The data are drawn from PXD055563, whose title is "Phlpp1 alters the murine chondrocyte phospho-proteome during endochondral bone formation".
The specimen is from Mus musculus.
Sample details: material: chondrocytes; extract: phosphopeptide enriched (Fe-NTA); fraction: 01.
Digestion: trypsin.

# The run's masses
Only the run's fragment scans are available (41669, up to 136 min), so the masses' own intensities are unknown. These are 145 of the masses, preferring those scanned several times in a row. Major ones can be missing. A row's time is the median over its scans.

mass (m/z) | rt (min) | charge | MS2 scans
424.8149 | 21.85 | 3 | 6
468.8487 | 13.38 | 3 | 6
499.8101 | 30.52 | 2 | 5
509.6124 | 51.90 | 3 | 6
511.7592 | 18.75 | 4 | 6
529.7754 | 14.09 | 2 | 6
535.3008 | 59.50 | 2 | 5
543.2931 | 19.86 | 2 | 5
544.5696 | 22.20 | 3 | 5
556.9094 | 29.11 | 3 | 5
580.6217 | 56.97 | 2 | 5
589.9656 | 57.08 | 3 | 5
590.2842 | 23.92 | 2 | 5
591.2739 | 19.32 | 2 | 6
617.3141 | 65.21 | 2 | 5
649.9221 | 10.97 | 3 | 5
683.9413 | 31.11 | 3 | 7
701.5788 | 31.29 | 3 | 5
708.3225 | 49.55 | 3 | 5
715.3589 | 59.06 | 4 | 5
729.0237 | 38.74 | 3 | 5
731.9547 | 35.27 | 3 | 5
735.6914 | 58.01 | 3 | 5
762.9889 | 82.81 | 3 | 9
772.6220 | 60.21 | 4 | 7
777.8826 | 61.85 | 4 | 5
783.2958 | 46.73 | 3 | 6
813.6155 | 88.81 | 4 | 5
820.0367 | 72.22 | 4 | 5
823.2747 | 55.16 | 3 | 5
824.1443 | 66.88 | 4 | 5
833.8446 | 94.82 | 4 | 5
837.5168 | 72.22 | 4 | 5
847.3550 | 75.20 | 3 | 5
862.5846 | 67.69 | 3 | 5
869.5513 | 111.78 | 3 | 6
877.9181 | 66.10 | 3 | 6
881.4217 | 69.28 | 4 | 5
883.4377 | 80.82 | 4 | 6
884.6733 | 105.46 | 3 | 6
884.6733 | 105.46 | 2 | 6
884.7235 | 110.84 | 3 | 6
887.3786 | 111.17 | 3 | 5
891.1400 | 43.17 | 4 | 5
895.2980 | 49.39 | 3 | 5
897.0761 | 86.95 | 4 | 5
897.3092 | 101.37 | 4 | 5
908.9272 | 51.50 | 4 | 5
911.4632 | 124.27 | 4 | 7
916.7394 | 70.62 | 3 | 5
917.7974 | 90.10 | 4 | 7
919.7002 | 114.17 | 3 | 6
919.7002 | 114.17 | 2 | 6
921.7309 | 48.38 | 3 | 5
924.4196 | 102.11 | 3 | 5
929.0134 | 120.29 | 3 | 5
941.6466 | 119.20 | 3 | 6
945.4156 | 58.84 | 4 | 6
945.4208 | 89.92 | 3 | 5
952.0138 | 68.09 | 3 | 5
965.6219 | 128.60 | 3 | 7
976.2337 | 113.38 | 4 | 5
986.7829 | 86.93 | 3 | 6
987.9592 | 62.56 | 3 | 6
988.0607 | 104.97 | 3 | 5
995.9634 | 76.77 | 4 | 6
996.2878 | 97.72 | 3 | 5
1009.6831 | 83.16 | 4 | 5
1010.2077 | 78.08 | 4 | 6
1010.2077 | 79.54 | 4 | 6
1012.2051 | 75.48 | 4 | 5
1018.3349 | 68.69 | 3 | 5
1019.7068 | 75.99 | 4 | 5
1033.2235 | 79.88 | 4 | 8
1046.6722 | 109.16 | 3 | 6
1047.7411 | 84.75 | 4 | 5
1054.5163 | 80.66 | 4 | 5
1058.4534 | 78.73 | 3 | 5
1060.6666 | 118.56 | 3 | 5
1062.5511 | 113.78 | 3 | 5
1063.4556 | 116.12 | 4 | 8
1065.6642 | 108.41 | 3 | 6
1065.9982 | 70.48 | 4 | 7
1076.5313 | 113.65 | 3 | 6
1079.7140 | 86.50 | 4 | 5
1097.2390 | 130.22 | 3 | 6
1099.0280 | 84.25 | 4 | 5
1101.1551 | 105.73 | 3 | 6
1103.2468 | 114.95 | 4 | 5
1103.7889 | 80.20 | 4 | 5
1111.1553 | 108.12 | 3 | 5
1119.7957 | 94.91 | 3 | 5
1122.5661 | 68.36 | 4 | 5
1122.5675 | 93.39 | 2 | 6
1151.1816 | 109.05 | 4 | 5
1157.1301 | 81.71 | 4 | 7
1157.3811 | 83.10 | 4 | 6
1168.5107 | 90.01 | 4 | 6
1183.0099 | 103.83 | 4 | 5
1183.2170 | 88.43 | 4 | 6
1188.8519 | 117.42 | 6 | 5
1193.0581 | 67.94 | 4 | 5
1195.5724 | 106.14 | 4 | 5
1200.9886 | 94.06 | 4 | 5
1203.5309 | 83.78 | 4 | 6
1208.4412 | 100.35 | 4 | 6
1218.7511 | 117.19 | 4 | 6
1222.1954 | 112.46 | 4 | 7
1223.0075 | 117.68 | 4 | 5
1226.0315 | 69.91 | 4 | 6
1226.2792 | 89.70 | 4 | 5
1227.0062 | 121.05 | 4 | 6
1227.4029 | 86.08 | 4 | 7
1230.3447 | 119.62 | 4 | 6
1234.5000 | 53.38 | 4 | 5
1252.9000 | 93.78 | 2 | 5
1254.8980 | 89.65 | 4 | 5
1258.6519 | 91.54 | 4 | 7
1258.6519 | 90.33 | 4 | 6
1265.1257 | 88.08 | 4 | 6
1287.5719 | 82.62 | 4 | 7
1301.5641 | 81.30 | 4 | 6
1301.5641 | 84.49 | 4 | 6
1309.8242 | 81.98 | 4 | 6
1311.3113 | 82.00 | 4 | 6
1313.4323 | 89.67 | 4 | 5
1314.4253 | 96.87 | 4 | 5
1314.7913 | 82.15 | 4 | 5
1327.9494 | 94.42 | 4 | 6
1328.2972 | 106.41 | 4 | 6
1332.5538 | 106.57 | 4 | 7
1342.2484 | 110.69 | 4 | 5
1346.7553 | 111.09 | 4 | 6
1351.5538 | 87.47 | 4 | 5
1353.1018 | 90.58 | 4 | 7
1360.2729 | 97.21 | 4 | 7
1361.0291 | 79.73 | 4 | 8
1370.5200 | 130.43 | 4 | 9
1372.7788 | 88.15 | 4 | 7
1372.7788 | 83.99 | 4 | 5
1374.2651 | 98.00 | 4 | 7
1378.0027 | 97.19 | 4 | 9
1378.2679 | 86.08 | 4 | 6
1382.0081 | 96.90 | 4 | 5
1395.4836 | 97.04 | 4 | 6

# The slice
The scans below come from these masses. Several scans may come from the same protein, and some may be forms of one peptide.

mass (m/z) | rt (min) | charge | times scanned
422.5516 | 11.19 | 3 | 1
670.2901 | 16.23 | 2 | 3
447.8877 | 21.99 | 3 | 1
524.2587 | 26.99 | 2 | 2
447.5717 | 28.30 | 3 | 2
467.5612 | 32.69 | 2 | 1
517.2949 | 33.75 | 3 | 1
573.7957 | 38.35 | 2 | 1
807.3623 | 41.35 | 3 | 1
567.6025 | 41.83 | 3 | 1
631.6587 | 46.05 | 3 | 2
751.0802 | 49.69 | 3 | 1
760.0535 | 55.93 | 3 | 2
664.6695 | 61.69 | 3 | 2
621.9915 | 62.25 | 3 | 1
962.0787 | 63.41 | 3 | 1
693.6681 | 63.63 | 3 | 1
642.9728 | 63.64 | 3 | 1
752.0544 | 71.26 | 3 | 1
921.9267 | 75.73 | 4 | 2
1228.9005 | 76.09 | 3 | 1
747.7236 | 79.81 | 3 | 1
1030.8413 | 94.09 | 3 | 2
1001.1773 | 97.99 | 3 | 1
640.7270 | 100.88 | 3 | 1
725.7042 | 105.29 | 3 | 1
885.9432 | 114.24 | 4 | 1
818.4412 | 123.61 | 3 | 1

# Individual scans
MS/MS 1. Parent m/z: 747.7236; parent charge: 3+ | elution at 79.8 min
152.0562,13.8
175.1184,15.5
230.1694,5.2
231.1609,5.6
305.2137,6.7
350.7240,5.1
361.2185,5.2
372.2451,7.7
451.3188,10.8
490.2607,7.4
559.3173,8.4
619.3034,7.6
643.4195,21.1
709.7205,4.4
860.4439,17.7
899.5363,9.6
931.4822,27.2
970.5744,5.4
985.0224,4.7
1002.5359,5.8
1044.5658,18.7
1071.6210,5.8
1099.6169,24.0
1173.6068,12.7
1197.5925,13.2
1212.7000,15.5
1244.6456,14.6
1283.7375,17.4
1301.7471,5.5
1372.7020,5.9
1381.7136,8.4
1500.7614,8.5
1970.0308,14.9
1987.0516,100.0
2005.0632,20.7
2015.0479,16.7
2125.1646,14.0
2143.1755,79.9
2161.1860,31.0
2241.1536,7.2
Fragment annotation: y1 175.1184, y3 361.2185, y4 490.2607, y5 619.3034, y7 860.4439, y8 931.4822, y9 1044.5658, y10 1173.6068, y11 1244.6456, y12 1372.7020, y14 1500.7614, b1(2+) 231.1609, b8 1197.5925, b10 1381.7136, b3-H3PO4 643.4195, b4-H3PO4(2+) 350.7240, b6-H3PO4 899.5363, b7-H3PO4 970.5744, b8-H3PO4 1099.6169, b9-H3PO4 1212.7000, b10-H3PO4 1283.7375, p 2241.1536, tag ion 305.2137
Candidates, best first: {"(+304.21)-RLS(+79.97)GAQAELALQEESVR": "99%"}
Protein: Rootletin (Crocc, Q8CJ40)

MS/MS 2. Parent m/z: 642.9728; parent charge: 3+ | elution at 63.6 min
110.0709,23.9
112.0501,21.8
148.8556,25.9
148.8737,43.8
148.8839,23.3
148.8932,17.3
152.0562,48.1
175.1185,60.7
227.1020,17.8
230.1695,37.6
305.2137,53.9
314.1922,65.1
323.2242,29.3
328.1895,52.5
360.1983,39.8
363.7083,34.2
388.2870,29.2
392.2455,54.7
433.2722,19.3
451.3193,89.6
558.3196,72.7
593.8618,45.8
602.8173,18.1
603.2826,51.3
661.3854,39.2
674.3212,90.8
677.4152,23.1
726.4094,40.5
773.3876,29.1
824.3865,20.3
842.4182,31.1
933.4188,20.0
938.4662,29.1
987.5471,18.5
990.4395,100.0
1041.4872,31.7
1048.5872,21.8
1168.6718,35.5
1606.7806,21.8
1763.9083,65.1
Fragment annotation: y1 175.1185, y3 360.1983, y6 603.2826, y7 674.3212, y8 773.3876, y9 933.4188, y10 990.4395, b1 392.2455, b5 824.3865, b3-H3PO4 558.3196, b5-H3PO4 726.4094, tag ion 305.2137
Candidates, best first: {"(+304.21)-SPS(+79.97)PAIGC(+57.02)VAGADANR": "99%"}
Protein: Hyccin (Hycc1, Q6P9N1)

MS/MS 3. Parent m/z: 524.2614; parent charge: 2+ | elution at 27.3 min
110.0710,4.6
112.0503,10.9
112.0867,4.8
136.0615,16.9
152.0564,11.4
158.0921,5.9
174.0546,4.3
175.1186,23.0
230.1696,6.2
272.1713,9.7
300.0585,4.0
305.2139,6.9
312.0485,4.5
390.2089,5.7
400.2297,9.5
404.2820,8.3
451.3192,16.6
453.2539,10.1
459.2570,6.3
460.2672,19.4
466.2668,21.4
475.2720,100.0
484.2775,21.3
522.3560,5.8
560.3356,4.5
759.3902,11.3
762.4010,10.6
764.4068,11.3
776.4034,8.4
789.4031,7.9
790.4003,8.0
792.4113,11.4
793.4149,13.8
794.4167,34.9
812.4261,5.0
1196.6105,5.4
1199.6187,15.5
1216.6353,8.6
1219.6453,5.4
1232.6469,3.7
Fragment annotation: y1 175.1186, y4 390.2089, b1 404.2820, y1-NH3 158.0921, b3-H3PO4 560.3356, p-H3PO4(2+) 475.2720, R-NH3 immonium 112.0867, tag ion 305.2139
Candidates, best first: {"(+304.21)-VSS(+79.97)ASGR": "40%", "(+304.21)-VS(+79.97)SASGR": "15%"}
Protein: Microtubule-associated protein 9 (Map9, Q3TRR0), if the peptide is right

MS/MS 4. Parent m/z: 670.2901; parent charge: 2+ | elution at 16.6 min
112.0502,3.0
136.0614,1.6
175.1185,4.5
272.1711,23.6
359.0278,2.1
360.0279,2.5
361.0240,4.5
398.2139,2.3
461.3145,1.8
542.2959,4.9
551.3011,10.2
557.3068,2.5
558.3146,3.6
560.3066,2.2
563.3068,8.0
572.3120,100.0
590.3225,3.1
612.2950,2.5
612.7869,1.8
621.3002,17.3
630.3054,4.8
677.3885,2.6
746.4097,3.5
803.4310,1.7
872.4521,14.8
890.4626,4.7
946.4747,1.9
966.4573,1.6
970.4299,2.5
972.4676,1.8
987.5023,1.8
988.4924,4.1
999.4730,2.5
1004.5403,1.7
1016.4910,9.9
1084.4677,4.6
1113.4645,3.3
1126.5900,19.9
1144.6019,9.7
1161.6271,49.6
Fragment annotation: y1 175.1185, y2 272.1711, b1 461.3145, b3 677.3885, y4-H3PO4 398.2139, b4-H3PO4 746.4097, b5-H3PO4 803.4310, b6-H3PO4 970.4299, p-H3PO4(2+) 621.3002
Candidates, best first: {"(+304.21)-RSES(+79.97)GS(+79.97)PR": "90%", "(+304.21)-RS(+79.97)ESGS(+79.97)PR": "5%"}
Protein: MKIAA3013 protein (Scaf11, Q6ZPE9)

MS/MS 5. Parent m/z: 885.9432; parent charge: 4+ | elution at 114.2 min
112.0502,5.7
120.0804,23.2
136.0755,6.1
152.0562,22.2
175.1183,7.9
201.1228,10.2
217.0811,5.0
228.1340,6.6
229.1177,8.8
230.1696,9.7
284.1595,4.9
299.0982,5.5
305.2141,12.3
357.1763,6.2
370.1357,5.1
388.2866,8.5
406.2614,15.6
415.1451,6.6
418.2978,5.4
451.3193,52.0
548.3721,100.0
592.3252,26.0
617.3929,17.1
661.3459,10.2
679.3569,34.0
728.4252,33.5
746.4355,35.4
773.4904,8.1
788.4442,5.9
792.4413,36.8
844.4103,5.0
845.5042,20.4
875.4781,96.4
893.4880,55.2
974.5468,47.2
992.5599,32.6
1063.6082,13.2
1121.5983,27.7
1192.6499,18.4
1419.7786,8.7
Fragment annotation: y1 451.3193, y2 548.3721, y4 844.4103, b1 406.2614, b3 592.3252, b4 679.3569, b5 792.4413, b6 893.4880, b7 992.5599, b8 1121.5983, y3-H3PO4 617.3929, y4-H3PO4 746.4355, y5-H3PO4 845.5042, y7-H3PO4 1063.6082, y8-H3PO4 1192.6499, y10-H3PO4 1419.7786, b4-H2O 661.3459, b6-H2O 875.4781, b7-H2O 974.5468, SL internal 201.1228, ES internal 217.0811, LN internal 228.1340, VE internal 229.1177, NIE internal 357.1763, F immonium 120.0804, tag ion 305.2141
Candidates, best first: {"(+304.21)-TGESLTVESTDLNDSAVNIEAFVES(+79.97)PK(+304.21)": "99%"}
Protein: MKIAA3013 protein (Scaf11, Q6ZPE9)

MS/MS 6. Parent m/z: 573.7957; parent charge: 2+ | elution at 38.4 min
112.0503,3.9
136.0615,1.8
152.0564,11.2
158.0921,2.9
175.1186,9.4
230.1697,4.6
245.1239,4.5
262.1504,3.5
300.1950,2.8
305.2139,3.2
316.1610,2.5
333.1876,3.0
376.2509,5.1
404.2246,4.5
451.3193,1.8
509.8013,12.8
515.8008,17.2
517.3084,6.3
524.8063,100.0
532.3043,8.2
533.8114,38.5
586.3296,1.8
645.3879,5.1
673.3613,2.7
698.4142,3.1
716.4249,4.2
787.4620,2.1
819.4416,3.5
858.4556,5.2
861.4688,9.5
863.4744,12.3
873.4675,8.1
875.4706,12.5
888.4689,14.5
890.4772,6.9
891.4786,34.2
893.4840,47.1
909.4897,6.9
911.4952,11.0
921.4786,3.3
Fragment annotation: y1 175.1186, y2 262.1504, y3 333.1876, y4 404.2246, y5 517.3084, b1 376.2509, y1-NH3 158.0921, y2-NH3 245.1239, y3-NH3 316.1610, y6-H3PO4 586.3296, y7-H3PO4 673.3613, b3-H3PO4 532.3043, b4-H3PO4 645.3879, b5-H3PO4 716.4249, b6-H3PO4 787.4620, p-H3PO4(2+) 524.8063, tag ion 305.2139
Candidates, best first: {"(+304.21)-ASS(+79.97)IAASR": "70%", "(+304.21)-AS(+79.97)SIAASR": "15%", "(+304.21)-ASS(+79.97)LAASR": "15%"}
Protein: Tetratricopeptide repeat protein 7A (Ttc7a, Q8BGB2)

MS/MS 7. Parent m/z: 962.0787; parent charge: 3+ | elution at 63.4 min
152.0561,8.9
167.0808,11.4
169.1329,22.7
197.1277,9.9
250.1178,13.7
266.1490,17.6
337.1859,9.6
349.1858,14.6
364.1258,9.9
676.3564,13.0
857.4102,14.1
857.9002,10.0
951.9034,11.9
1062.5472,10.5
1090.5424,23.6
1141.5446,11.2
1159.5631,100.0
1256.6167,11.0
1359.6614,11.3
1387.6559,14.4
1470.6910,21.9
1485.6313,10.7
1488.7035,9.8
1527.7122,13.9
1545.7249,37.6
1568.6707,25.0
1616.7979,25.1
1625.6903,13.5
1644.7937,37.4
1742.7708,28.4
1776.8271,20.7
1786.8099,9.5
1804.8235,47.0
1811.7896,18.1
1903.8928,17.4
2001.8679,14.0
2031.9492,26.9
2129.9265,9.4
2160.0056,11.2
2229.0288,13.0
Fragment annotation: b4 676.3564, b7 1090.5424, b10 1485.6313, b13 1742.7708, b14(2+) 951.9034, b15 2001.8679, b16 2129.9265, b8-H3PO4 1159.5631, b9-H3PO4 1256.6167, b10-H3PO4 1387.6559, b11-H3PO4 1488.7035, b11-H2O 1568.6707, b12-H3PO4 1545.7249, b12-H2O 1625.6903, b13-H3PO4 1644.7937, b14-H3PO4 1804.8235, b15-H3PO4 1903.8928, b16-H3PO4 2031.9492, b17-H3PO4 2160.0056, a7 1062.5472, PV-CO internal 169.1329, PV internal 197.1277, S(+79.97)PV internal 364.1258
Candidates, best first: {"(+304.21)-QGADREES(+79.97)PMTGVC(+57.02)VQQS(+79.97)PVASS": "75%", "(+304.21)-QGADREES(+79.97)PMTGVC(+57.02)VQQSPVAS(+79.97)S": "20%", "(+304.21)-QGADREES(+79.97)PMTGVC(+57.02)VQQSPVASS(+79.97)": "5%"}
Protein: Dual specificity tyrosine-phosphorylation-regulated kinase 1A (Dyrk1a, Q61214)

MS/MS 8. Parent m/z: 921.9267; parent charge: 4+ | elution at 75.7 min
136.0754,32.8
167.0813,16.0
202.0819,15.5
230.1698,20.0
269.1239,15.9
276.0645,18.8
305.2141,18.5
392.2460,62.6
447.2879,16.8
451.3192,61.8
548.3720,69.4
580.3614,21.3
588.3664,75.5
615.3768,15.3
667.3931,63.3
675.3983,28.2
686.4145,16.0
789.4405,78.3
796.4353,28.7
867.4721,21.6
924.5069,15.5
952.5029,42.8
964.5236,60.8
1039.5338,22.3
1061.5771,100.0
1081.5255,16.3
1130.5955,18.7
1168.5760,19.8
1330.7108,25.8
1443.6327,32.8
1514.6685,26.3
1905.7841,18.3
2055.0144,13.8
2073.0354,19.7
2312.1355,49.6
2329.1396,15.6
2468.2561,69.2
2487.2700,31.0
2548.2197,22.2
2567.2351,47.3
Fragment annotation: y1 451.3192, y2 580.3614, y3 667.3931, y4 796.4353, y5 867.4721, y6 964.5236, y7 1061.5771, b1 392.2460, b3 588.3664, b4 675.3983, b5 789.4405, b6 952.5029, b7 1039.5338, b8 1168.5760, b10 1443.6327, b11 1514.6685, y8-H3PO4 1130.5955, y10-H3PO4 1330.7108, y18-H3PO4 2073.0354, a6 924.5069, SN internal 202.0819, PGN internal 269.1239, C(+57.02)D internal 276.0645, Y immonium 136.0754, tag ion 305.2141
Candidates, best first: {"(+304.21)-SPVSNYSEC(+57.02)DAPGNSNSSVSIS(+79.97)PPAESEK(+304.21)": "90%"}
Protein: MKIAA3013 protein (Scaf11, Q6ZPE9)

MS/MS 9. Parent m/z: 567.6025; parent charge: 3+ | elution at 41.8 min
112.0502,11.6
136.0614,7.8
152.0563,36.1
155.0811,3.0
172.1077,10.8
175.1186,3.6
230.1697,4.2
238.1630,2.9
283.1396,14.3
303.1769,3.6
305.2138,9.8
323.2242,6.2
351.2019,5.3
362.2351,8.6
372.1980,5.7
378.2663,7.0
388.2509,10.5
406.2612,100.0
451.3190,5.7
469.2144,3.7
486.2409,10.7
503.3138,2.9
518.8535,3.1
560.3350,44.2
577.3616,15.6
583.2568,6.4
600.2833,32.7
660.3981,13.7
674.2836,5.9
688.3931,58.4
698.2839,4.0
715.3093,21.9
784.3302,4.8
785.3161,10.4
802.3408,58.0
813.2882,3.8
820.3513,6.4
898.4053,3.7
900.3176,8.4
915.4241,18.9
Fragment annotation: y2 303.1769, y6 813.2882, y7 900.3176, b1 406.2612, b2 503.3138, b3 560.3350, b4 688.3931, y3-H3PO4 372.1980, y4-H3PO4 486.2409, y5-H3PO4 600.2833, y6-H3PO4 715.3093, y7-H3PO4 802.3408, y8-H3PO4 915.4241, a1 378.2663, a4 660.3981, PG internal 155.0811, PGQ internal 283.1396, tag ion 305.2138
Candidates, best first: {"(+304.21)-TPGQLSDNNS(+79.97)RQ": "99%"}
Protein: Vacuolar protein sorting-associated protein 26B (Vps26b, Q8C0E2)

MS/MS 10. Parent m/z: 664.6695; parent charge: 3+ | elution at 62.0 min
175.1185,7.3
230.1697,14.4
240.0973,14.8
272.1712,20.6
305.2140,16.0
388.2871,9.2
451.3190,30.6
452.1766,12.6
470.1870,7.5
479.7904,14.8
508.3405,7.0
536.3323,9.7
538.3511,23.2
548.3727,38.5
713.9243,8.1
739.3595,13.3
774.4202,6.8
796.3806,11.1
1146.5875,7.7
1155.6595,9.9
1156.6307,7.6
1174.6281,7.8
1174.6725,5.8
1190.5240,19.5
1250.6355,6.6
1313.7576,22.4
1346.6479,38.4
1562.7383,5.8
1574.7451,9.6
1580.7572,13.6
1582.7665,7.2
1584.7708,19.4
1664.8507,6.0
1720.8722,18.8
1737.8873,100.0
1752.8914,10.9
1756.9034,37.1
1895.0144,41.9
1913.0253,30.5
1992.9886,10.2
Fragment annotation: y1 451.3190, y2 548.3727, b4 739.3595, b5 796.3806, b8 1146.5875, y8-H3PO4 1155.6595, b10-H3PO4 1346.6479, tag ion 305.2140
Candidates, best first: {"(+304.21)-MSSEGPPRMS(+79.97)PK(+304.21)": "90%"}
Protein: Ataxin-2 (Atxn2, O70305)

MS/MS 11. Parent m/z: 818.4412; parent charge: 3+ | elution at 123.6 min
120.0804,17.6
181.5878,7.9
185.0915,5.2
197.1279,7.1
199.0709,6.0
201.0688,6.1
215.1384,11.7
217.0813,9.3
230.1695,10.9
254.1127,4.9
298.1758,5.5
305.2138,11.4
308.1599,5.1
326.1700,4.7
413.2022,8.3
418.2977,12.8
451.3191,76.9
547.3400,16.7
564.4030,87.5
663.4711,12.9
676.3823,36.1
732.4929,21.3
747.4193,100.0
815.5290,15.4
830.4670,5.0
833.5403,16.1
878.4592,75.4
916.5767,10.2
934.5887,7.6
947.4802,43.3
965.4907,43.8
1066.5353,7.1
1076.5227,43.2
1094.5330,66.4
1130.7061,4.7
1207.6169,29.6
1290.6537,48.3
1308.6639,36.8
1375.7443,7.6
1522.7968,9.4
Fragment annotation: y1 451.3191, y2 564.4030, y3 663.4711, y4 830.4670, b1 418.2977, b2 547.3400, b3 676.3823, b4 747.4193, b5 878.4592, b6 965.4907, b7 1094.5330, b8 1207.6169, b9 1308.6639, b11 1522.7968, y4-H3PO4 732.4929, y5-H3PO4 833.5403, y6-H3PO4 934.5887, b6-H2O 947.4802, b7-H2O 1076.5227, b9-H2O 1290.6537, a7 1066.5353, LT-H2O internal 197.1279, SE-H2O internal 199.0709, LT internal 215.1384, SE internal 217.0813, tag ion 305.2138
Candidates, best first: {"(+304.21)-LEEAMSELTLTTS(+79.97)VLK(+304.21)": "98%"}
Protein: Tetratricopeptide repeat protein 7A (Ttc7a, Q8BGB2)

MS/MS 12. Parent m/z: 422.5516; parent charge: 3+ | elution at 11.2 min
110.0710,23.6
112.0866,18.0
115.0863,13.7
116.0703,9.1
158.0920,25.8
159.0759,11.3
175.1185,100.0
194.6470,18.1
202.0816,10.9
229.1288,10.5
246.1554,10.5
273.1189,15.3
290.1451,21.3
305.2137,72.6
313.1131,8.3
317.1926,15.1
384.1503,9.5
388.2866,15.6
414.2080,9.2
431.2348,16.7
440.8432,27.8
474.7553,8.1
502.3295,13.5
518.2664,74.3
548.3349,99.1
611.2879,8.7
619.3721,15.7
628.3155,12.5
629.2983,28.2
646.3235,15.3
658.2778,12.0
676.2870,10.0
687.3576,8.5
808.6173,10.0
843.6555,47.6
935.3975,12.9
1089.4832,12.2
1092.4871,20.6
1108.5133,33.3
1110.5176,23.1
Fragment annotation: y1 175.1185, y2 290.1451, y5 676.2870, y1-NH3 158.0920, y2-NH3 273.1189, y5-H2O 658.2778, R-NH3 immonium 112.0866, tag ion 305.2137
Candidates, best first: {"(+304.21)-EREQEDR": "70%"}
Protein: Src substrate cortactin (Cttn, Q60598), if the peptide is right

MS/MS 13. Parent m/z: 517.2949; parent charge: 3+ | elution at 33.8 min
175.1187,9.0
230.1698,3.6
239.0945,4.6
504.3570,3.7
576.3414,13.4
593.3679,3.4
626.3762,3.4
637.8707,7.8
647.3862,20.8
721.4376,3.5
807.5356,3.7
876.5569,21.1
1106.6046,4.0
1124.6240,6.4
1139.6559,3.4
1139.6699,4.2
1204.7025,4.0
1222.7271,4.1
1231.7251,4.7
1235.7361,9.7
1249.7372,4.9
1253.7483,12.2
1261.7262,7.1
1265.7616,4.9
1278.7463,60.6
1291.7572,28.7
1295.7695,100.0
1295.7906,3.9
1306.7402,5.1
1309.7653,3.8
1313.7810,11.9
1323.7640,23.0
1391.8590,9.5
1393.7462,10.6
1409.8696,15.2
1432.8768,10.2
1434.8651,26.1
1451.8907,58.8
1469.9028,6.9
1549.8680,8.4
Fragment annotation: y1 175.1187, y4 807.5356, b2 576.3414, y5-H3PO4 876.5569, p 1549.8680
Candidates, best first: {"(+304.21)-RDS(+79.97)SLK(+304.21)R": "85%"}
Protein: Differentially expressed in FDCP 6 (Def6, Q8C2K1)

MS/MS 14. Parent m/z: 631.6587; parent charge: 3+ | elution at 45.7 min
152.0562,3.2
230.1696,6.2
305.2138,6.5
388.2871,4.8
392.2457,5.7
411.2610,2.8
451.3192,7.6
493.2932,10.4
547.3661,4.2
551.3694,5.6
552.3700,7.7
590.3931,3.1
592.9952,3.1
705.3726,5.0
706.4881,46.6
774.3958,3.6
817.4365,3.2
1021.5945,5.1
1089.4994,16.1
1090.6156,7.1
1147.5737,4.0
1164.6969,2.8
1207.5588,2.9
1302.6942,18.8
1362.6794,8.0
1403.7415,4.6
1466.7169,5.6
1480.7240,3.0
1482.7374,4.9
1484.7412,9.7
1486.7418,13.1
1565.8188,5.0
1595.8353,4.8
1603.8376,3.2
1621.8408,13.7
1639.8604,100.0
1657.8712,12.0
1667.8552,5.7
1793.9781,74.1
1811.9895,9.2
Fragment annotation: y1 451.3192, y3 706.4881, y4(2+) 411.2610, y6 1021.5945, b1 392.2457, b2 493.2932, b4 705.3726, y2-NH3 590.3931, y7-H3PO4 1090.6156, y9-H3PO4 1302.6942, y10-H3PO4 1403.7415, b5-H3PO4 774.3958, b8-H3PO4 1089.4994, tag ion 305.2138
Candidates, best first: {"(+304.21)-STPDS(+79.97)AEDVRK(+304.21)": "99%"}
Protein: Alpha-2-HS-glycoprotein (Ahsg, P29699)

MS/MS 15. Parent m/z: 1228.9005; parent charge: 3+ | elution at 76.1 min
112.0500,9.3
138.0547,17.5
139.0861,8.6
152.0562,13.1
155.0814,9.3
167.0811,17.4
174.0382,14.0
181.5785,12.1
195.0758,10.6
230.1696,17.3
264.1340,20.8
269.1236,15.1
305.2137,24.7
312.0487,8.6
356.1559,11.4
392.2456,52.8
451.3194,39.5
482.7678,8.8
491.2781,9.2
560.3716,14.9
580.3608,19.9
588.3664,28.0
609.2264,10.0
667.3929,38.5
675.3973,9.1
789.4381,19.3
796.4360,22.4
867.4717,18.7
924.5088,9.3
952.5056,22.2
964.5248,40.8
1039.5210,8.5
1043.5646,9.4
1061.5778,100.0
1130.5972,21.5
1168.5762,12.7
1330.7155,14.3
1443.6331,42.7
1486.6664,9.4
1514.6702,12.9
The same neutral mass as scan 8, at another charge and at about the same time. Shared peaks include scan 8's b11, y1, y2, y3, y4, y5, y6 and y7.
Fragment annotation: y1 451.3194, y2 580.3608, y3 667.3929, y4 796.4360, y5 867.4717, y6 964.5248, y6(2+) 482.7678, y7 1061.5778, b1 392.2456, b3 588.3664, b4 675.3973, b5 789.4381, b6 952.5056, b8 1168.5762, b10 1443.6331, b11 1514.6702, y7-H2O 1043.5646, y8-H3PO4 1130.5972, y10-H3PO4 1330.7155, a3 560.3716, a6 924.5088, PG internal 155.0814, PGN internal 269.1236, PGNS internal 356.1559, tag ion 305.2137
Candidates, best first: {"(+304.21)-SPVSNYSEC(+57.02)DAPGNSNSSVSIS(+79.97)PPAESEK(+304.21)": "98%"}
Protein: MKIAA3013 protein (Scaf11, Q6ZPE9)

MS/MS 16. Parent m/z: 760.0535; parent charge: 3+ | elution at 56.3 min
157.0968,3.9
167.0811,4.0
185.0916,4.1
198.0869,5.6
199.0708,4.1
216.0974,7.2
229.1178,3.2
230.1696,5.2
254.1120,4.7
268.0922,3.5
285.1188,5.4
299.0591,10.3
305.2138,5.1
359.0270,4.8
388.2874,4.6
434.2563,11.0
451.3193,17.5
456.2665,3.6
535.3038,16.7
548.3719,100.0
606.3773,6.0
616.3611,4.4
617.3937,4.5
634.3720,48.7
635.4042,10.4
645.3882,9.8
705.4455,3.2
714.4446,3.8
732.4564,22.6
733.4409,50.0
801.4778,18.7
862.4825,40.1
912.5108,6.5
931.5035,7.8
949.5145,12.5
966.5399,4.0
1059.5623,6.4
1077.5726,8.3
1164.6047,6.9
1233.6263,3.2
Fragment annotation: y1 451.3193, y2 548.3719, y3 635.4042, y4 732.4564, b1 434.2563, b2 535.3038, b3 634.3720, b4 733.4409, b5 862.4825, b6 949.5145, b7 1077.5726, b8 1164.6047, y3-H2O 617.3937, y4-H2O 714.4446, y5-H3PO4 801.4778, b3-H2O 616.3611, b6-H2O 931.5035, b7-H2O 1059.5623, b9-H2O 1233.6263, a3 606.3773, a4 705.4455, PS-CO internal 157.0968, PS-H2O internal 167.0811, PS internal 185.0916, SQ-H2O internal 198.0869, SQ internal 216.0974, VE internal 229.1178, tag ion 305.2138
Candidates, best first: {"(+304.21)-ETVVESQSSQS(+79.97)PSPK(+304.21)": "95%"}
Protein: MKIAA3013 protein (Scaf11, Q6ZPE9)

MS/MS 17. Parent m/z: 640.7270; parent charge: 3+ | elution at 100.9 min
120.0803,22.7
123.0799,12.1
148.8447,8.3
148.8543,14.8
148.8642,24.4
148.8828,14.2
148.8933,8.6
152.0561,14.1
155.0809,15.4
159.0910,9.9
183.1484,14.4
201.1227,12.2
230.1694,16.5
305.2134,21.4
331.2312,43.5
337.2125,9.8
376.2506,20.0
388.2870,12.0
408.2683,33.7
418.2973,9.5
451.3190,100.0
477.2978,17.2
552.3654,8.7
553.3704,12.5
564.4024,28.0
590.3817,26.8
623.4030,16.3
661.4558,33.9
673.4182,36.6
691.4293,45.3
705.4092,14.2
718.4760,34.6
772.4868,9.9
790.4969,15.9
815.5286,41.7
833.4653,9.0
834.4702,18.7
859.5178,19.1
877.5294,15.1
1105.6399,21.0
Fragment annotation: y1 451.3190, y2 564.4024, y3 661.4558, y3(2+) 331.2312, y4 718.4760, y5 815.5286, y5(2+) 408.2683, b1 376.2506, b2 477.2978, b3 590.3817, b4 691.4293, b5 790.4969, b6 877.5294, b8 1105.6399, b4-H2O 673.4182, b5-H2O 772.4868, b6-H2O 859.5178, PG internal 155.0809, TV internal 201.1227, tag ion 305.2134
Candidates, best first: {"(+304.21)-ATLTVSLDPGPLK(+304.21)": "99%"}
Protein: mRNA turnover protein 4 homolog (Mrto4, Q9D0I8)

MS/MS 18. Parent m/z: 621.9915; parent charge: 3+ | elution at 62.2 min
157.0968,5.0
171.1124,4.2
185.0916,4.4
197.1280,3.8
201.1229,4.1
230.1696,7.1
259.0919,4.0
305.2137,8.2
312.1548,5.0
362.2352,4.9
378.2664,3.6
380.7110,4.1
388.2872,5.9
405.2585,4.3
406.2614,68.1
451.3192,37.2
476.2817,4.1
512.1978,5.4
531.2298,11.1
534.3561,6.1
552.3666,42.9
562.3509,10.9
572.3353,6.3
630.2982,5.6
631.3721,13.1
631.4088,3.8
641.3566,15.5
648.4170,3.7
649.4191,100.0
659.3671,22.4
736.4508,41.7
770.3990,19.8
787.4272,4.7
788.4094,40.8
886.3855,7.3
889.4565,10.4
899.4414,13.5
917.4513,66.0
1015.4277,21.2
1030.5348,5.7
Fragment annotation: y1 451.3192, y2 552.3666, y3 649.4191, y4 736.4508, b1 406.2614, b5 886.3855, b6 1015.4277, y2-H2O 534.3561, y3-H2O 631.4088, b3-H3PO4 572.3353, b4-H3PO4 659.3671, b5-H3PO4 788.4094, b6-H3PO4 917.4513, b7-H3PO4 1030.5348, a1 378.2664, SP-CO internal 157.0968, SP internal 185.0916, IS internal 201.1229, EE internal 259.0919, tag ion 305.2137
Candidates, best first: {"(+304.21)-TPS(+79.97)SEEISPTK(+304.21)": "65%", "(+304.21)-TPSS(+79.97)EEISPTK(+304.21)": "35%"}
Protein: RalA-binding protein 1 (Ralbp1, Q62172)

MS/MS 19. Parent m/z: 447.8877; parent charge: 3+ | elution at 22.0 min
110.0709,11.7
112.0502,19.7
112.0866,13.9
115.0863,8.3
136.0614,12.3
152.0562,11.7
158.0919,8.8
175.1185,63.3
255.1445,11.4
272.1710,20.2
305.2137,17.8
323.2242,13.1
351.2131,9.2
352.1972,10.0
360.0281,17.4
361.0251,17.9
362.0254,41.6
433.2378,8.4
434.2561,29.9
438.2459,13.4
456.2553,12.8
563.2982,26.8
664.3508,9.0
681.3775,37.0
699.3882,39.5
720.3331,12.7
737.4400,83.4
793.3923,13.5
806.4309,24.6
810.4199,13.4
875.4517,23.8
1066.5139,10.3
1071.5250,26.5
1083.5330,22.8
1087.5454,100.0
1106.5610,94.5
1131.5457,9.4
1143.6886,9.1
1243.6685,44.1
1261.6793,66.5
Fragment annotation: y1 175.1185, y2 272.1710, b1 434.2561, b2 563.2982, b4 806.4309, y1-NH3 158.0919, y2-NH3 255.1445, y3-H2O 351.2131, y3-NH3 352.1972, y4-H3PO4 438.2459, y6-H3PO4 681.3775, y7-H3PO4 810.4199, b5-H3PO4 875.4517, R-NH3 immonium 112.0866, tag ion 305.2137
Candidates, best first: {"(+304.21)-EESRS(+79.97)PPR": "75%", "(+304.21)-EES(+79.97)RSPPR": "25%"}
Protein: MORC family CW-type zinc finger protein 4 (Morc4, Q8BMD7)

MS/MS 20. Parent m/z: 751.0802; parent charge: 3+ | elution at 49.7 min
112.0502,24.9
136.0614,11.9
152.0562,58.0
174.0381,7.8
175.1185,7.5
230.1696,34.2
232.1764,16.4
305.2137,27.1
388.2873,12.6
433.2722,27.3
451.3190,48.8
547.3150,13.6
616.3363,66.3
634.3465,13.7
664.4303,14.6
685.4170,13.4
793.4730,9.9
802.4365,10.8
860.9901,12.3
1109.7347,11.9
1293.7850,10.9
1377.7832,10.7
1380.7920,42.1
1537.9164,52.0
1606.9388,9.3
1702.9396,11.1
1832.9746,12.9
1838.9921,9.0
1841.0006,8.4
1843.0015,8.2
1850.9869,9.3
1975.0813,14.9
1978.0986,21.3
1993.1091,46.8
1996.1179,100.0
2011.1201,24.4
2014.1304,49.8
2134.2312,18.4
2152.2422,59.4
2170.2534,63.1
Fragment annotation: y1 451.3190, y3 664.4303, y4 793.4730, y7(2+) 685.4170, y9 1537.9164, b1 433.2722, b2 547.3150, y10-H3PO4 1606.9388, y11-H3PO4(2+) 860.9901, b3-H3PO4 616.3363, b10-H3PO4(2+) 802.4365, b11-H3PO4 1702.9396, tag ion 305.2137
Candidates, best first: {"(+304.21)-QNS(+79.97)PAGSK(+304.21)ENVK(+304.21)": "75%", "(+304.21)-QNSPAGS(+79.97)K(+304.21)ENVK(+304.21)": "20%"}
Protein: Ataxin-2 (Atxn2, O70305)

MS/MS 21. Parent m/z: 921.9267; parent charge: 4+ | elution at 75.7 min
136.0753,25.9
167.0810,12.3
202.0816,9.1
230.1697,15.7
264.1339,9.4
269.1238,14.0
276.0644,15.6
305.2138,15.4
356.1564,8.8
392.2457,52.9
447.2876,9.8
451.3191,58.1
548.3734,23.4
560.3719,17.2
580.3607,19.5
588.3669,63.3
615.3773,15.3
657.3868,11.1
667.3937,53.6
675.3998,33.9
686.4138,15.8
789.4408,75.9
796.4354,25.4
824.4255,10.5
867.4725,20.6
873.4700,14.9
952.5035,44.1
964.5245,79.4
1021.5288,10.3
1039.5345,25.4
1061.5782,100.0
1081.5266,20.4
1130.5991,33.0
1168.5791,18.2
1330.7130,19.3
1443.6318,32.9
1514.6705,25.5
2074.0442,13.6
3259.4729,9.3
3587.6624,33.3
The same precursor as scan 8 and at about the same time. The peaks in common include that scan's b11, y1, y2, y3, y4, y5, y6 and y7.
Fragment annotation: y1 451.3191, y2 580.3607, y3 667.3937, y4 796.4354, y5 867.4725, y6 964.5245, y7 1061.5782, b1 392.2457, b3 588.3669, b4 675.3998, b5 789.4408, b6 952.5035, b7 1039.5345, b8 1168.5791, b10 1443.6318, b11 1514.6705, y8-H3PO4 1130.5991, y10-H3PO4 1330.7130, b4-H2O 657.3868, b7-H2O 1021.5288, a3 560.3719, SN internal 202.0816, PGN internal 269.1238, C(+57.02)D internal 276.0644, PGNS internal 356.1564, Y immonium 136.0753, tag ion 305.2138
Candidates, best first: {"(+304.21)-SPVSNYSEC(+57.02)DAPGNSNSSVSIS(+79.97)PPAESEK(+304.21)": "95%"}
Protein: MKIAA3013 protein (Scaf11, Q6ZPE9)

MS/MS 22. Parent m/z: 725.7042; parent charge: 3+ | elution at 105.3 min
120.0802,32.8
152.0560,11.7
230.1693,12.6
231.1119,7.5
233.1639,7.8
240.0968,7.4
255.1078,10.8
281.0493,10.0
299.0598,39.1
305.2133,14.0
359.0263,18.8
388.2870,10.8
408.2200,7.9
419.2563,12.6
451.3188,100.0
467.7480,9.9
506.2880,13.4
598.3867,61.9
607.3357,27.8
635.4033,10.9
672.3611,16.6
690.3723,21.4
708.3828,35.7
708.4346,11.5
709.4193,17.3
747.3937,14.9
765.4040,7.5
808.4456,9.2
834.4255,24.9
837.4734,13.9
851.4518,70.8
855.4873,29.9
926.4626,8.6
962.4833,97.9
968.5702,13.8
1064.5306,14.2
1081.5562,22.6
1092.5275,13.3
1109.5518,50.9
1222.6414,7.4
Fragment annotation: y1 451.3188, y2 598.3867, y4 855.4873, y5 968.5702, b2 419.2563, b3 506.2880, b4 607.3357, b5 708.3828, b6 765.4040, y3-H2O 708.4346, y3-NH3 709.4193, y4-H2O 837.4734, b5-H2O 690.3723, b6-H2O 747.3937, b7-H3PO4 834.4255, b8-H3PO4 962.4833, b9-H3PO4 1109.5518, b10-H3PO4 1222.6414, F immonium 120.0802, tag ion 305.2133
Candidates, best first: {"(+304.21)-GGSTTGS(+79.97)QFLEQFK(+304.21)": "99%"}
Protein: Ubiquitin-associated protein 2-like (Ubap2l, Q80X50)

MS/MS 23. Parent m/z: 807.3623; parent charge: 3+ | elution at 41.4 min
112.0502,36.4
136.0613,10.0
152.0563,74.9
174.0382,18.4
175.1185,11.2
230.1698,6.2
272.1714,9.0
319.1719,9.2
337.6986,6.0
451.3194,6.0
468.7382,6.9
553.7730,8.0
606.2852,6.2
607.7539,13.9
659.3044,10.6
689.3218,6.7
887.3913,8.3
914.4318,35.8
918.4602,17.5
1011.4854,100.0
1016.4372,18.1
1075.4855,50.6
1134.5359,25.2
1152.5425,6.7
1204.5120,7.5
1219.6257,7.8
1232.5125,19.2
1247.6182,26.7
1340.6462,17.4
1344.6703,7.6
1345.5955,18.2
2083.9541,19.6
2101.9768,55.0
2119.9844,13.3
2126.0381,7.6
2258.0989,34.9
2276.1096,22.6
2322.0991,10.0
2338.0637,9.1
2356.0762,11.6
Fragment annotation: y1 175.1185, y3 319.1719, y6 606.2852, y10 1075.4855, y12(2+) 659.3044, b6 1016.4372, b8 1232.5125, b9 1345.5955, y7-CH4SO 689.3218, y9-CH4SO 914.4318, y10-CH4SO 1011.4854, y13-CH4SO 1340.6462, b4-H3PO4(2+) 337.6986, b6-H3PO4 918.4602, b8-H3PO4 1134.5359, b8-H2O(2+) 607.7539, b9-H3PO4 1247.6182, b10-H3PO4 1344.6703, a8 1204.5120
Candidates, best first: {"(+304.21)-GSRS(+79.97)EDSELPPQM(+15.99)ASEGSR": "60%", "(+304.21)-GS(+79.97)RSEDSELPPQM(+15.99)ASEGSR": "35%"}
Protein: SH3 and PX domain-containing protein 2A (Sh3pxd2a, O89032)

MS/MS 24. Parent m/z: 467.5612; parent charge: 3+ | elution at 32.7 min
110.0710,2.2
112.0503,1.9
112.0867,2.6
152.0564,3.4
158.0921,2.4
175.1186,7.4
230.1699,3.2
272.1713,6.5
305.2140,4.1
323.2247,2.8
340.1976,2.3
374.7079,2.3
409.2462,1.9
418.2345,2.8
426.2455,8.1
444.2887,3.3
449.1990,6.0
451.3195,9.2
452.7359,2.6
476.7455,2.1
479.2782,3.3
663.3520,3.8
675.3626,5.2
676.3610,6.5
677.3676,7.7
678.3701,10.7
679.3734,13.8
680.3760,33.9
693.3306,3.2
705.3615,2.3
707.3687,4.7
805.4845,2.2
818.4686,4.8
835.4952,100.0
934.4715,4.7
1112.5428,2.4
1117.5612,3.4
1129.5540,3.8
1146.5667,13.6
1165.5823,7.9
Fragment annotation: y1 175.1186, y2 272.1713, y4 426.2455, b3(2+) 340.1976, y1-NH3 158.0921, b4-H3PO4(2+) 374.7079, b6-H3PO4 934.4715, R-NH3 immonium 112.0867, tag ion 305.2140
Candidates, best first: {"(+304.21)-RMSS(+79.97)EGPPR": "80%", "(+304.21)-RMS(+79.97)SEGPPR": "5%"}
Protein: Ataxin-2 (Atxn2, O70305)

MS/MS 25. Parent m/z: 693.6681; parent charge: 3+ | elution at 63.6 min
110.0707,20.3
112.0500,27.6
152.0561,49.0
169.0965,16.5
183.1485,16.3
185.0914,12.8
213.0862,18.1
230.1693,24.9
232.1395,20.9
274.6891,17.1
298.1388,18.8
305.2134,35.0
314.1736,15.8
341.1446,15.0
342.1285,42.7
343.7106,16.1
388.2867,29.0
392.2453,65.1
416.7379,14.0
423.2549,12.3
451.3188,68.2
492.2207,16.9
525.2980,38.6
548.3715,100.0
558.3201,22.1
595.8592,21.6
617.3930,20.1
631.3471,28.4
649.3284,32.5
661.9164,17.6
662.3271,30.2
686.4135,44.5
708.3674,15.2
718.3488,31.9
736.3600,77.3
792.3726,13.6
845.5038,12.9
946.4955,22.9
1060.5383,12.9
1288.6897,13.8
Fragment annotation: y1 451.3188, y2 548.3715, y2(2+) 274.6891, b1 392.2453, b3 649.3284, b4 736.3600, b6 946.4955, b7 1060.5383, y3-H3PO4 617.3930, b4-H2O 718.3488, a4 708.3674, tag ion 305.2134
Candidates, best first: {"(+304.21)-SPC(+57.02)SPLNC(+57.02)GSS(+79.97)PK(+304.21)": "90%", "(+304.21)-SPC(+57.02)SPLNC(+57.02)GS(+79.97)SPK(+304.21)": "5%"}
Protein: Protein tyrosine phosphatase domain-containing protein 1 (Ptpdc1, Q6NZK8)

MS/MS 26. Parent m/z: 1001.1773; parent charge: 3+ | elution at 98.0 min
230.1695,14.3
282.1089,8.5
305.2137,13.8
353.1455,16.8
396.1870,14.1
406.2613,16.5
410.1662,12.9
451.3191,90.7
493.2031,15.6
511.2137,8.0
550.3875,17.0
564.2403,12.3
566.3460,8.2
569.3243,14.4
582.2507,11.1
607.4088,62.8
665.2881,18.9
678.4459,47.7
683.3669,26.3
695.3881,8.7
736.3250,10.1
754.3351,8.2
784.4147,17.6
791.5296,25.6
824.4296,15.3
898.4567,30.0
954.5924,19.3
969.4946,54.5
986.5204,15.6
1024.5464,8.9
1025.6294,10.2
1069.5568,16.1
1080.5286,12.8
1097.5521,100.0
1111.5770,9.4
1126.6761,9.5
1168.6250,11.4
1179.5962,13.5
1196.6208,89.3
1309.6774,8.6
Fragment annotation: y1 451.3191, y2 550.3875, y3 607.4088, b1 406.2613, b2 569.3243, b3 683.3669, b4 784.4147, b5 898.4567, b6 969.4946, b7 1097.5521, b8 1196.6208, b7-NH3 1080.5286, b8-NH3 1179.5962, a7 1069.5568, a8 1168.6250, YNTN internal 493.2031, tag ion 305.2137
Candidates, best first: {"(+304.21)-TYNTNAQVPDSAGTATAYLC(+47.98)GVK(+304.21)": "75%"}
Protein: Alkaline phosphatase, tissue-nonspecific isozyme (Alpl, P09242), if the peptide is right

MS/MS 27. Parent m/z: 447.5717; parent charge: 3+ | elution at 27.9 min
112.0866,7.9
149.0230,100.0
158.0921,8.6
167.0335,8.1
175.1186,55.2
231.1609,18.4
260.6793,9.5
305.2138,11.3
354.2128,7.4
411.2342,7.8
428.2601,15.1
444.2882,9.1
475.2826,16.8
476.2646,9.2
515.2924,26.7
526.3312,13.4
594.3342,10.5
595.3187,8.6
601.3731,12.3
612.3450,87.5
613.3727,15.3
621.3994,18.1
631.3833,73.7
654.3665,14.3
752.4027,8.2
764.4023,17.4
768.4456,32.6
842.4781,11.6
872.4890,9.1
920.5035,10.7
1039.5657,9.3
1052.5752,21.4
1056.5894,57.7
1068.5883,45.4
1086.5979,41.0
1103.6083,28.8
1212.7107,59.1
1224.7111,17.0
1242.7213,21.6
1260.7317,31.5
Fragment annotation: y1 175.1186, y4 428.2601, y5 515.2924, y6 612.3450, b1(2+) 231.1609, y1-NH3 158.0921, y3-NH3 354.2128, y4-NH3 411.2342, y6-H2O 594.3342, y6-NH3 595.3187, b3-H3PO4 631.3833, b6-H3PO4 872.4890, R-NH3 immonium 112.0866, tag ion 305.2138
Candidates, best first: {"(+304.21)-RST(+79.97)PSGPVR": "75%", "(+304.21)-RS(+79.97)TPSGPVR": "25%"}
Protein: RNA binding motif protein, X-linked-like-1 (Rbmxl1, Q91VM5)

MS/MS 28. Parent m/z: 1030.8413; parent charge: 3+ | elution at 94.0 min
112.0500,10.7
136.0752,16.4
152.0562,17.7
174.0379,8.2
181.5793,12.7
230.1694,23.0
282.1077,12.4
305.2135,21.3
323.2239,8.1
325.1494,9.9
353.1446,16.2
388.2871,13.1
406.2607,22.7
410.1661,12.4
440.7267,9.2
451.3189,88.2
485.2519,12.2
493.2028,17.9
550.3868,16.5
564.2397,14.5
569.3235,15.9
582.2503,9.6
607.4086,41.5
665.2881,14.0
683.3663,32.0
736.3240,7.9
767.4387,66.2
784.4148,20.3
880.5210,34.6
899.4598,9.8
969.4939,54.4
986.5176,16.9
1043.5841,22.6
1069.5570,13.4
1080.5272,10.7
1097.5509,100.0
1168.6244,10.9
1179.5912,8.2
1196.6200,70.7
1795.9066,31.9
Fragment annotation: y1 451.3189, y2 550.3868, y3 607.4086, y4 767.4387, y5 880.5210, y6 1043.5841, b1 406.2607, b2 569.3235, b3 683.3663, b4 784.4148, b6 969.4939, b7 1097.5509, b8 1196.6200, b7-NH3 1080.5272, b8-NH3 1179.5912, a7 1069.5570, a8 1168.6244, YNTN internal 493.2028, Y immonium 136.0752, tag ion 305.2135
Candidates, best first: {"(+304.21)-TYNTNAQVPDS(+79.97)AGTATAYLC(+57.02)GVK(+304.21)": "50%", "(+304.21)-TYNTNAQVPDSAGTAT(+79.97)AYLC(+57.02)GVK(+304.21)": "25%", "(+304.21)-TYNTNAQVPDSAGT(+79.97)ATAYLC(+57.02)GVK(+304.21)": "25%"}
Protein: Alkaline phosphatase, tissue-nonspecific isozyme (Alpl, P09242)

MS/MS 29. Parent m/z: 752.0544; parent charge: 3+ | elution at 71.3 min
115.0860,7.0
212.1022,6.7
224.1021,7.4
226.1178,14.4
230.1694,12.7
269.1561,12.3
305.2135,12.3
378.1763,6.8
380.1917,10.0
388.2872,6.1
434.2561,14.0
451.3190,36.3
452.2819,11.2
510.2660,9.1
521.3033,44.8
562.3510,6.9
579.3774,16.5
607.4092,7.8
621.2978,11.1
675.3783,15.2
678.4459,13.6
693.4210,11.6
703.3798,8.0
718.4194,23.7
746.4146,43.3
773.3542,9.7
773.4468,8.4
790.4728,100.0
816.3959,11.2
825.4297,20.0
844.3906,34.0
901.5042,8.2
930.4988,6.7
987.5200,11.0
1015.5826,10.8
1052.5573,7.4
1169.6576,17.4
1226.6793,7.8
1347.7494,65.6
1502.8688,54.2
Fragment annotation: y1 451.3190, y2 579.3774, y3 693.4210, y4 790.4728, y6 1015.5826, y8 1169.6576, y9 1226.6793, b1 452.2819, b4 773.3542, b5 844.3906, y2-NH3 562.3510, y4-NH3 773.4468, y5-NH3 901.5042, b2-H3PO4 521.3033, b4-H3PO4 675.3783, b5-H3PO4 746.4146, b7-H3PO4 930.4988, b8-H3PO4 987.5200, a5 816.3959, PN internal 212.1022, PQ internal 226.1178, PGPQ internal 380.1917, tag ion 305.2135
Candidates, best first: {"(+304.21)-FS(+79.97)PGAPSGPGPQPNQK(+304.21)": "99%"}
Protein: Zyxin (Zyx, Q62523)

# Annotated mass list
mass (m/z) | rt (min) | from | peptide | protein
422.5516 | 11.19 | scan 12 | (+304.21)-EREQEDR (uncertain) | Cttn, if the peptide is right
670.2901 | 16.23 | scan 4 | (+304.21)-RSES(+79.97)GS(+79.97)PR (site uncertain) | Scaf11
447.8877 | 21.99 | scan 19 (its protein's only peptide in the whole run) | (+304.21)-EESRS(+79.97)PPR (site uncertain) | Morc4 (rests on one peptide)
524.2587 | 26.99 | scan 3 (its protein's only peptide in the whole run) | (+304.21)-VSS(+79.97)ASGR (only a guess) | Map9, if the peptide is right (rests on one peptide)
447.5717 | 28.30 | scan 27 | (+304.21)-RST(+79.97)PSGPVR (site uncertain) | Rbmxl1
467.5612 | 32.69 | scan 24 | (+304.21)-RMSS(+79.97)EGPPR (site uncertain) | Atxn2
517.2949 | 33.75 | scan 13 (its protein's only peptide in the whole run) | (+304.21)-RDS(+79.97)SLK(+304.21)R | Def6 (rests on one peptide)
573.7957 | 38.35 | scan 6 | (+304.21)-ASS(+79.97)IAASR (site uncertain) | Ttc7a
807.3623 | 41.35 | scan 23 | (+304.21)-GSRS(+79.97)EDSELPPQM(+15.99)ASEGSR (site uncertain) | Sh3pxd2a
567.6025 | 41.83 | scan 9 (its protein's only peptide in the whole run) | (+304.21)-TPGQLSDNNS(+79.97)RQ | Vps26b (rests on one peptide)
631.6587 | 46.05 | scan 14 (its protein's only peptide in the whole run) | (+304.21)-STPDS(+79.97)AEDVRK(+304.21) | Ahsg (rests on one peptide)
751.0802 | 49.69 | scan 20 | (+304.21)-QNS(+79.97)PAGSK(+304.21)ENVK(+304.21) (site uncertain) | Atxn2
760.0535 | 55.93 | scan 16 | (+304.21)-ETVVESQSSQS(+79.97)PSPK(+304.21) | Scaf11
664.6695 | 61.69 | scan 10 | (+304.21)-MSSEGPPRMS(+79.97)PK(+304.21) | Atxn2
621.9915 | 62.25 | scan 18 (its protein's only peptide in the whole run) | (+304.21)-TPS(+79.97)SEEISPTK(+304.21) (site uncertain) | Ralbp1 (rests on one peptide)
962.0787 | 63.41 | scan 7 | (+304.21)-QGADREES(+79.97)PMTGVC(+57.02)VQQS(+79.97)PVASS (site uncertain) | Dyrk1a
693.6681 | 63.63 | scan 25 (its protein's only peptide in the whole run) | (+304.21)-SPC(+57.02)SPLNC(+57.02)GSS(+79.97)PK(+304.21) (site uncertain) | Ptpdc1 (rests on one peptide)
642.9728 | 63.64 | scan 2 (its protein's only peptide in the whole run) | (+304.21)-SPS(+79.97)PAIGC(+57.02)VAGADANR | Hycc1 (rests on one peptide)
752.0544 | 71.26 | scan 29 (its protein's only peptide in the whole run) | (+304.21)-FS(+79.97)PGAPSGPGPQPNQK(+304.21) | Zyx (rests on one peptide)
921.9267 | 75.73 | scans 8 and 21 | (+304.21)-SPVSNYSEC(+57.02)DAPGNSNSSVSIS(+79.97)PPAESEK(+304.21) | Scaf11
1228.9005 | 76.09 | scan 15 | (+304.21)-SPVSNYSEC(+57.02)DAPGNSNSSVSIS(+79.97)PPAESEK(+304.21) | Scaf11
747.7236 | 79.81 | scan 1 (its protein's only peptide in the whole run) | (+304.21)-RLS(+79.97)GAQAELALQEESVR | Crocc (rests on one peptide)
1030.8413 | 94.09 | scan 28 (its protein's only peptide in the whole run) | (+304.21)-TYNTNAQVPDS(+79.97)AGTATAYLC(+57.02)GVK(+304.21) (site uncertain) | Alpl (rests on one peptide)
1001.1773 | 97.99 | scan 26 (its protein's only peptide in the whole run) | (+304.21)-TYNTNAQVPDSAGTATAYLC(+47.98)GVK(+304.21) (uncertain) | Alpl, if the peptide is right (rests on one peptide)
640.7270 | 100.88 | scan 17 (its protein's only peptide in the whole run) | (+304.21)-ATLTVSLDPGPLK(+304.21) | Mrto4 (rests on one peptide)
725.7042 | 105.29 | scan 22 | (+304.21)-GGSTTGS(+79.97)QFLEQFK(+304.21) | Ubap2l
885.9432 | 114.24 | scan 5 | (+304.21)-TGESLTVESTDLNDSAVNIEAFVES(+79.97)PK(+304.21) | Scaf11
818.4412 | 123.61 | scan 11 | (+304.21)-LEEAMSELTLTTS(+79.97)VLK(+304.21) | Ttc7a

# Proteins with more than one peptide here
- Scans 4, 5, 8, 15, 16 and 21: 4 peptides of MKIAA3013 protein (Scaf11, Q6ZPE9). These scans cover residues 363-391, 612-638, 874-888 and 927-934 of its 1461 residues.
- Scans 6 and 11: 2 peptides of Tetratricopeptide repeat protein 7A (Ttc7a, Q8BGB2). These scans cover residues 677-700 of its 858 residues.
- Scans 10, 20 and 24: 3 peptides of Ataxin-2 (Atxn2, O70305). These scans cover residues 583-595 and 725-736 of its 1285 residues.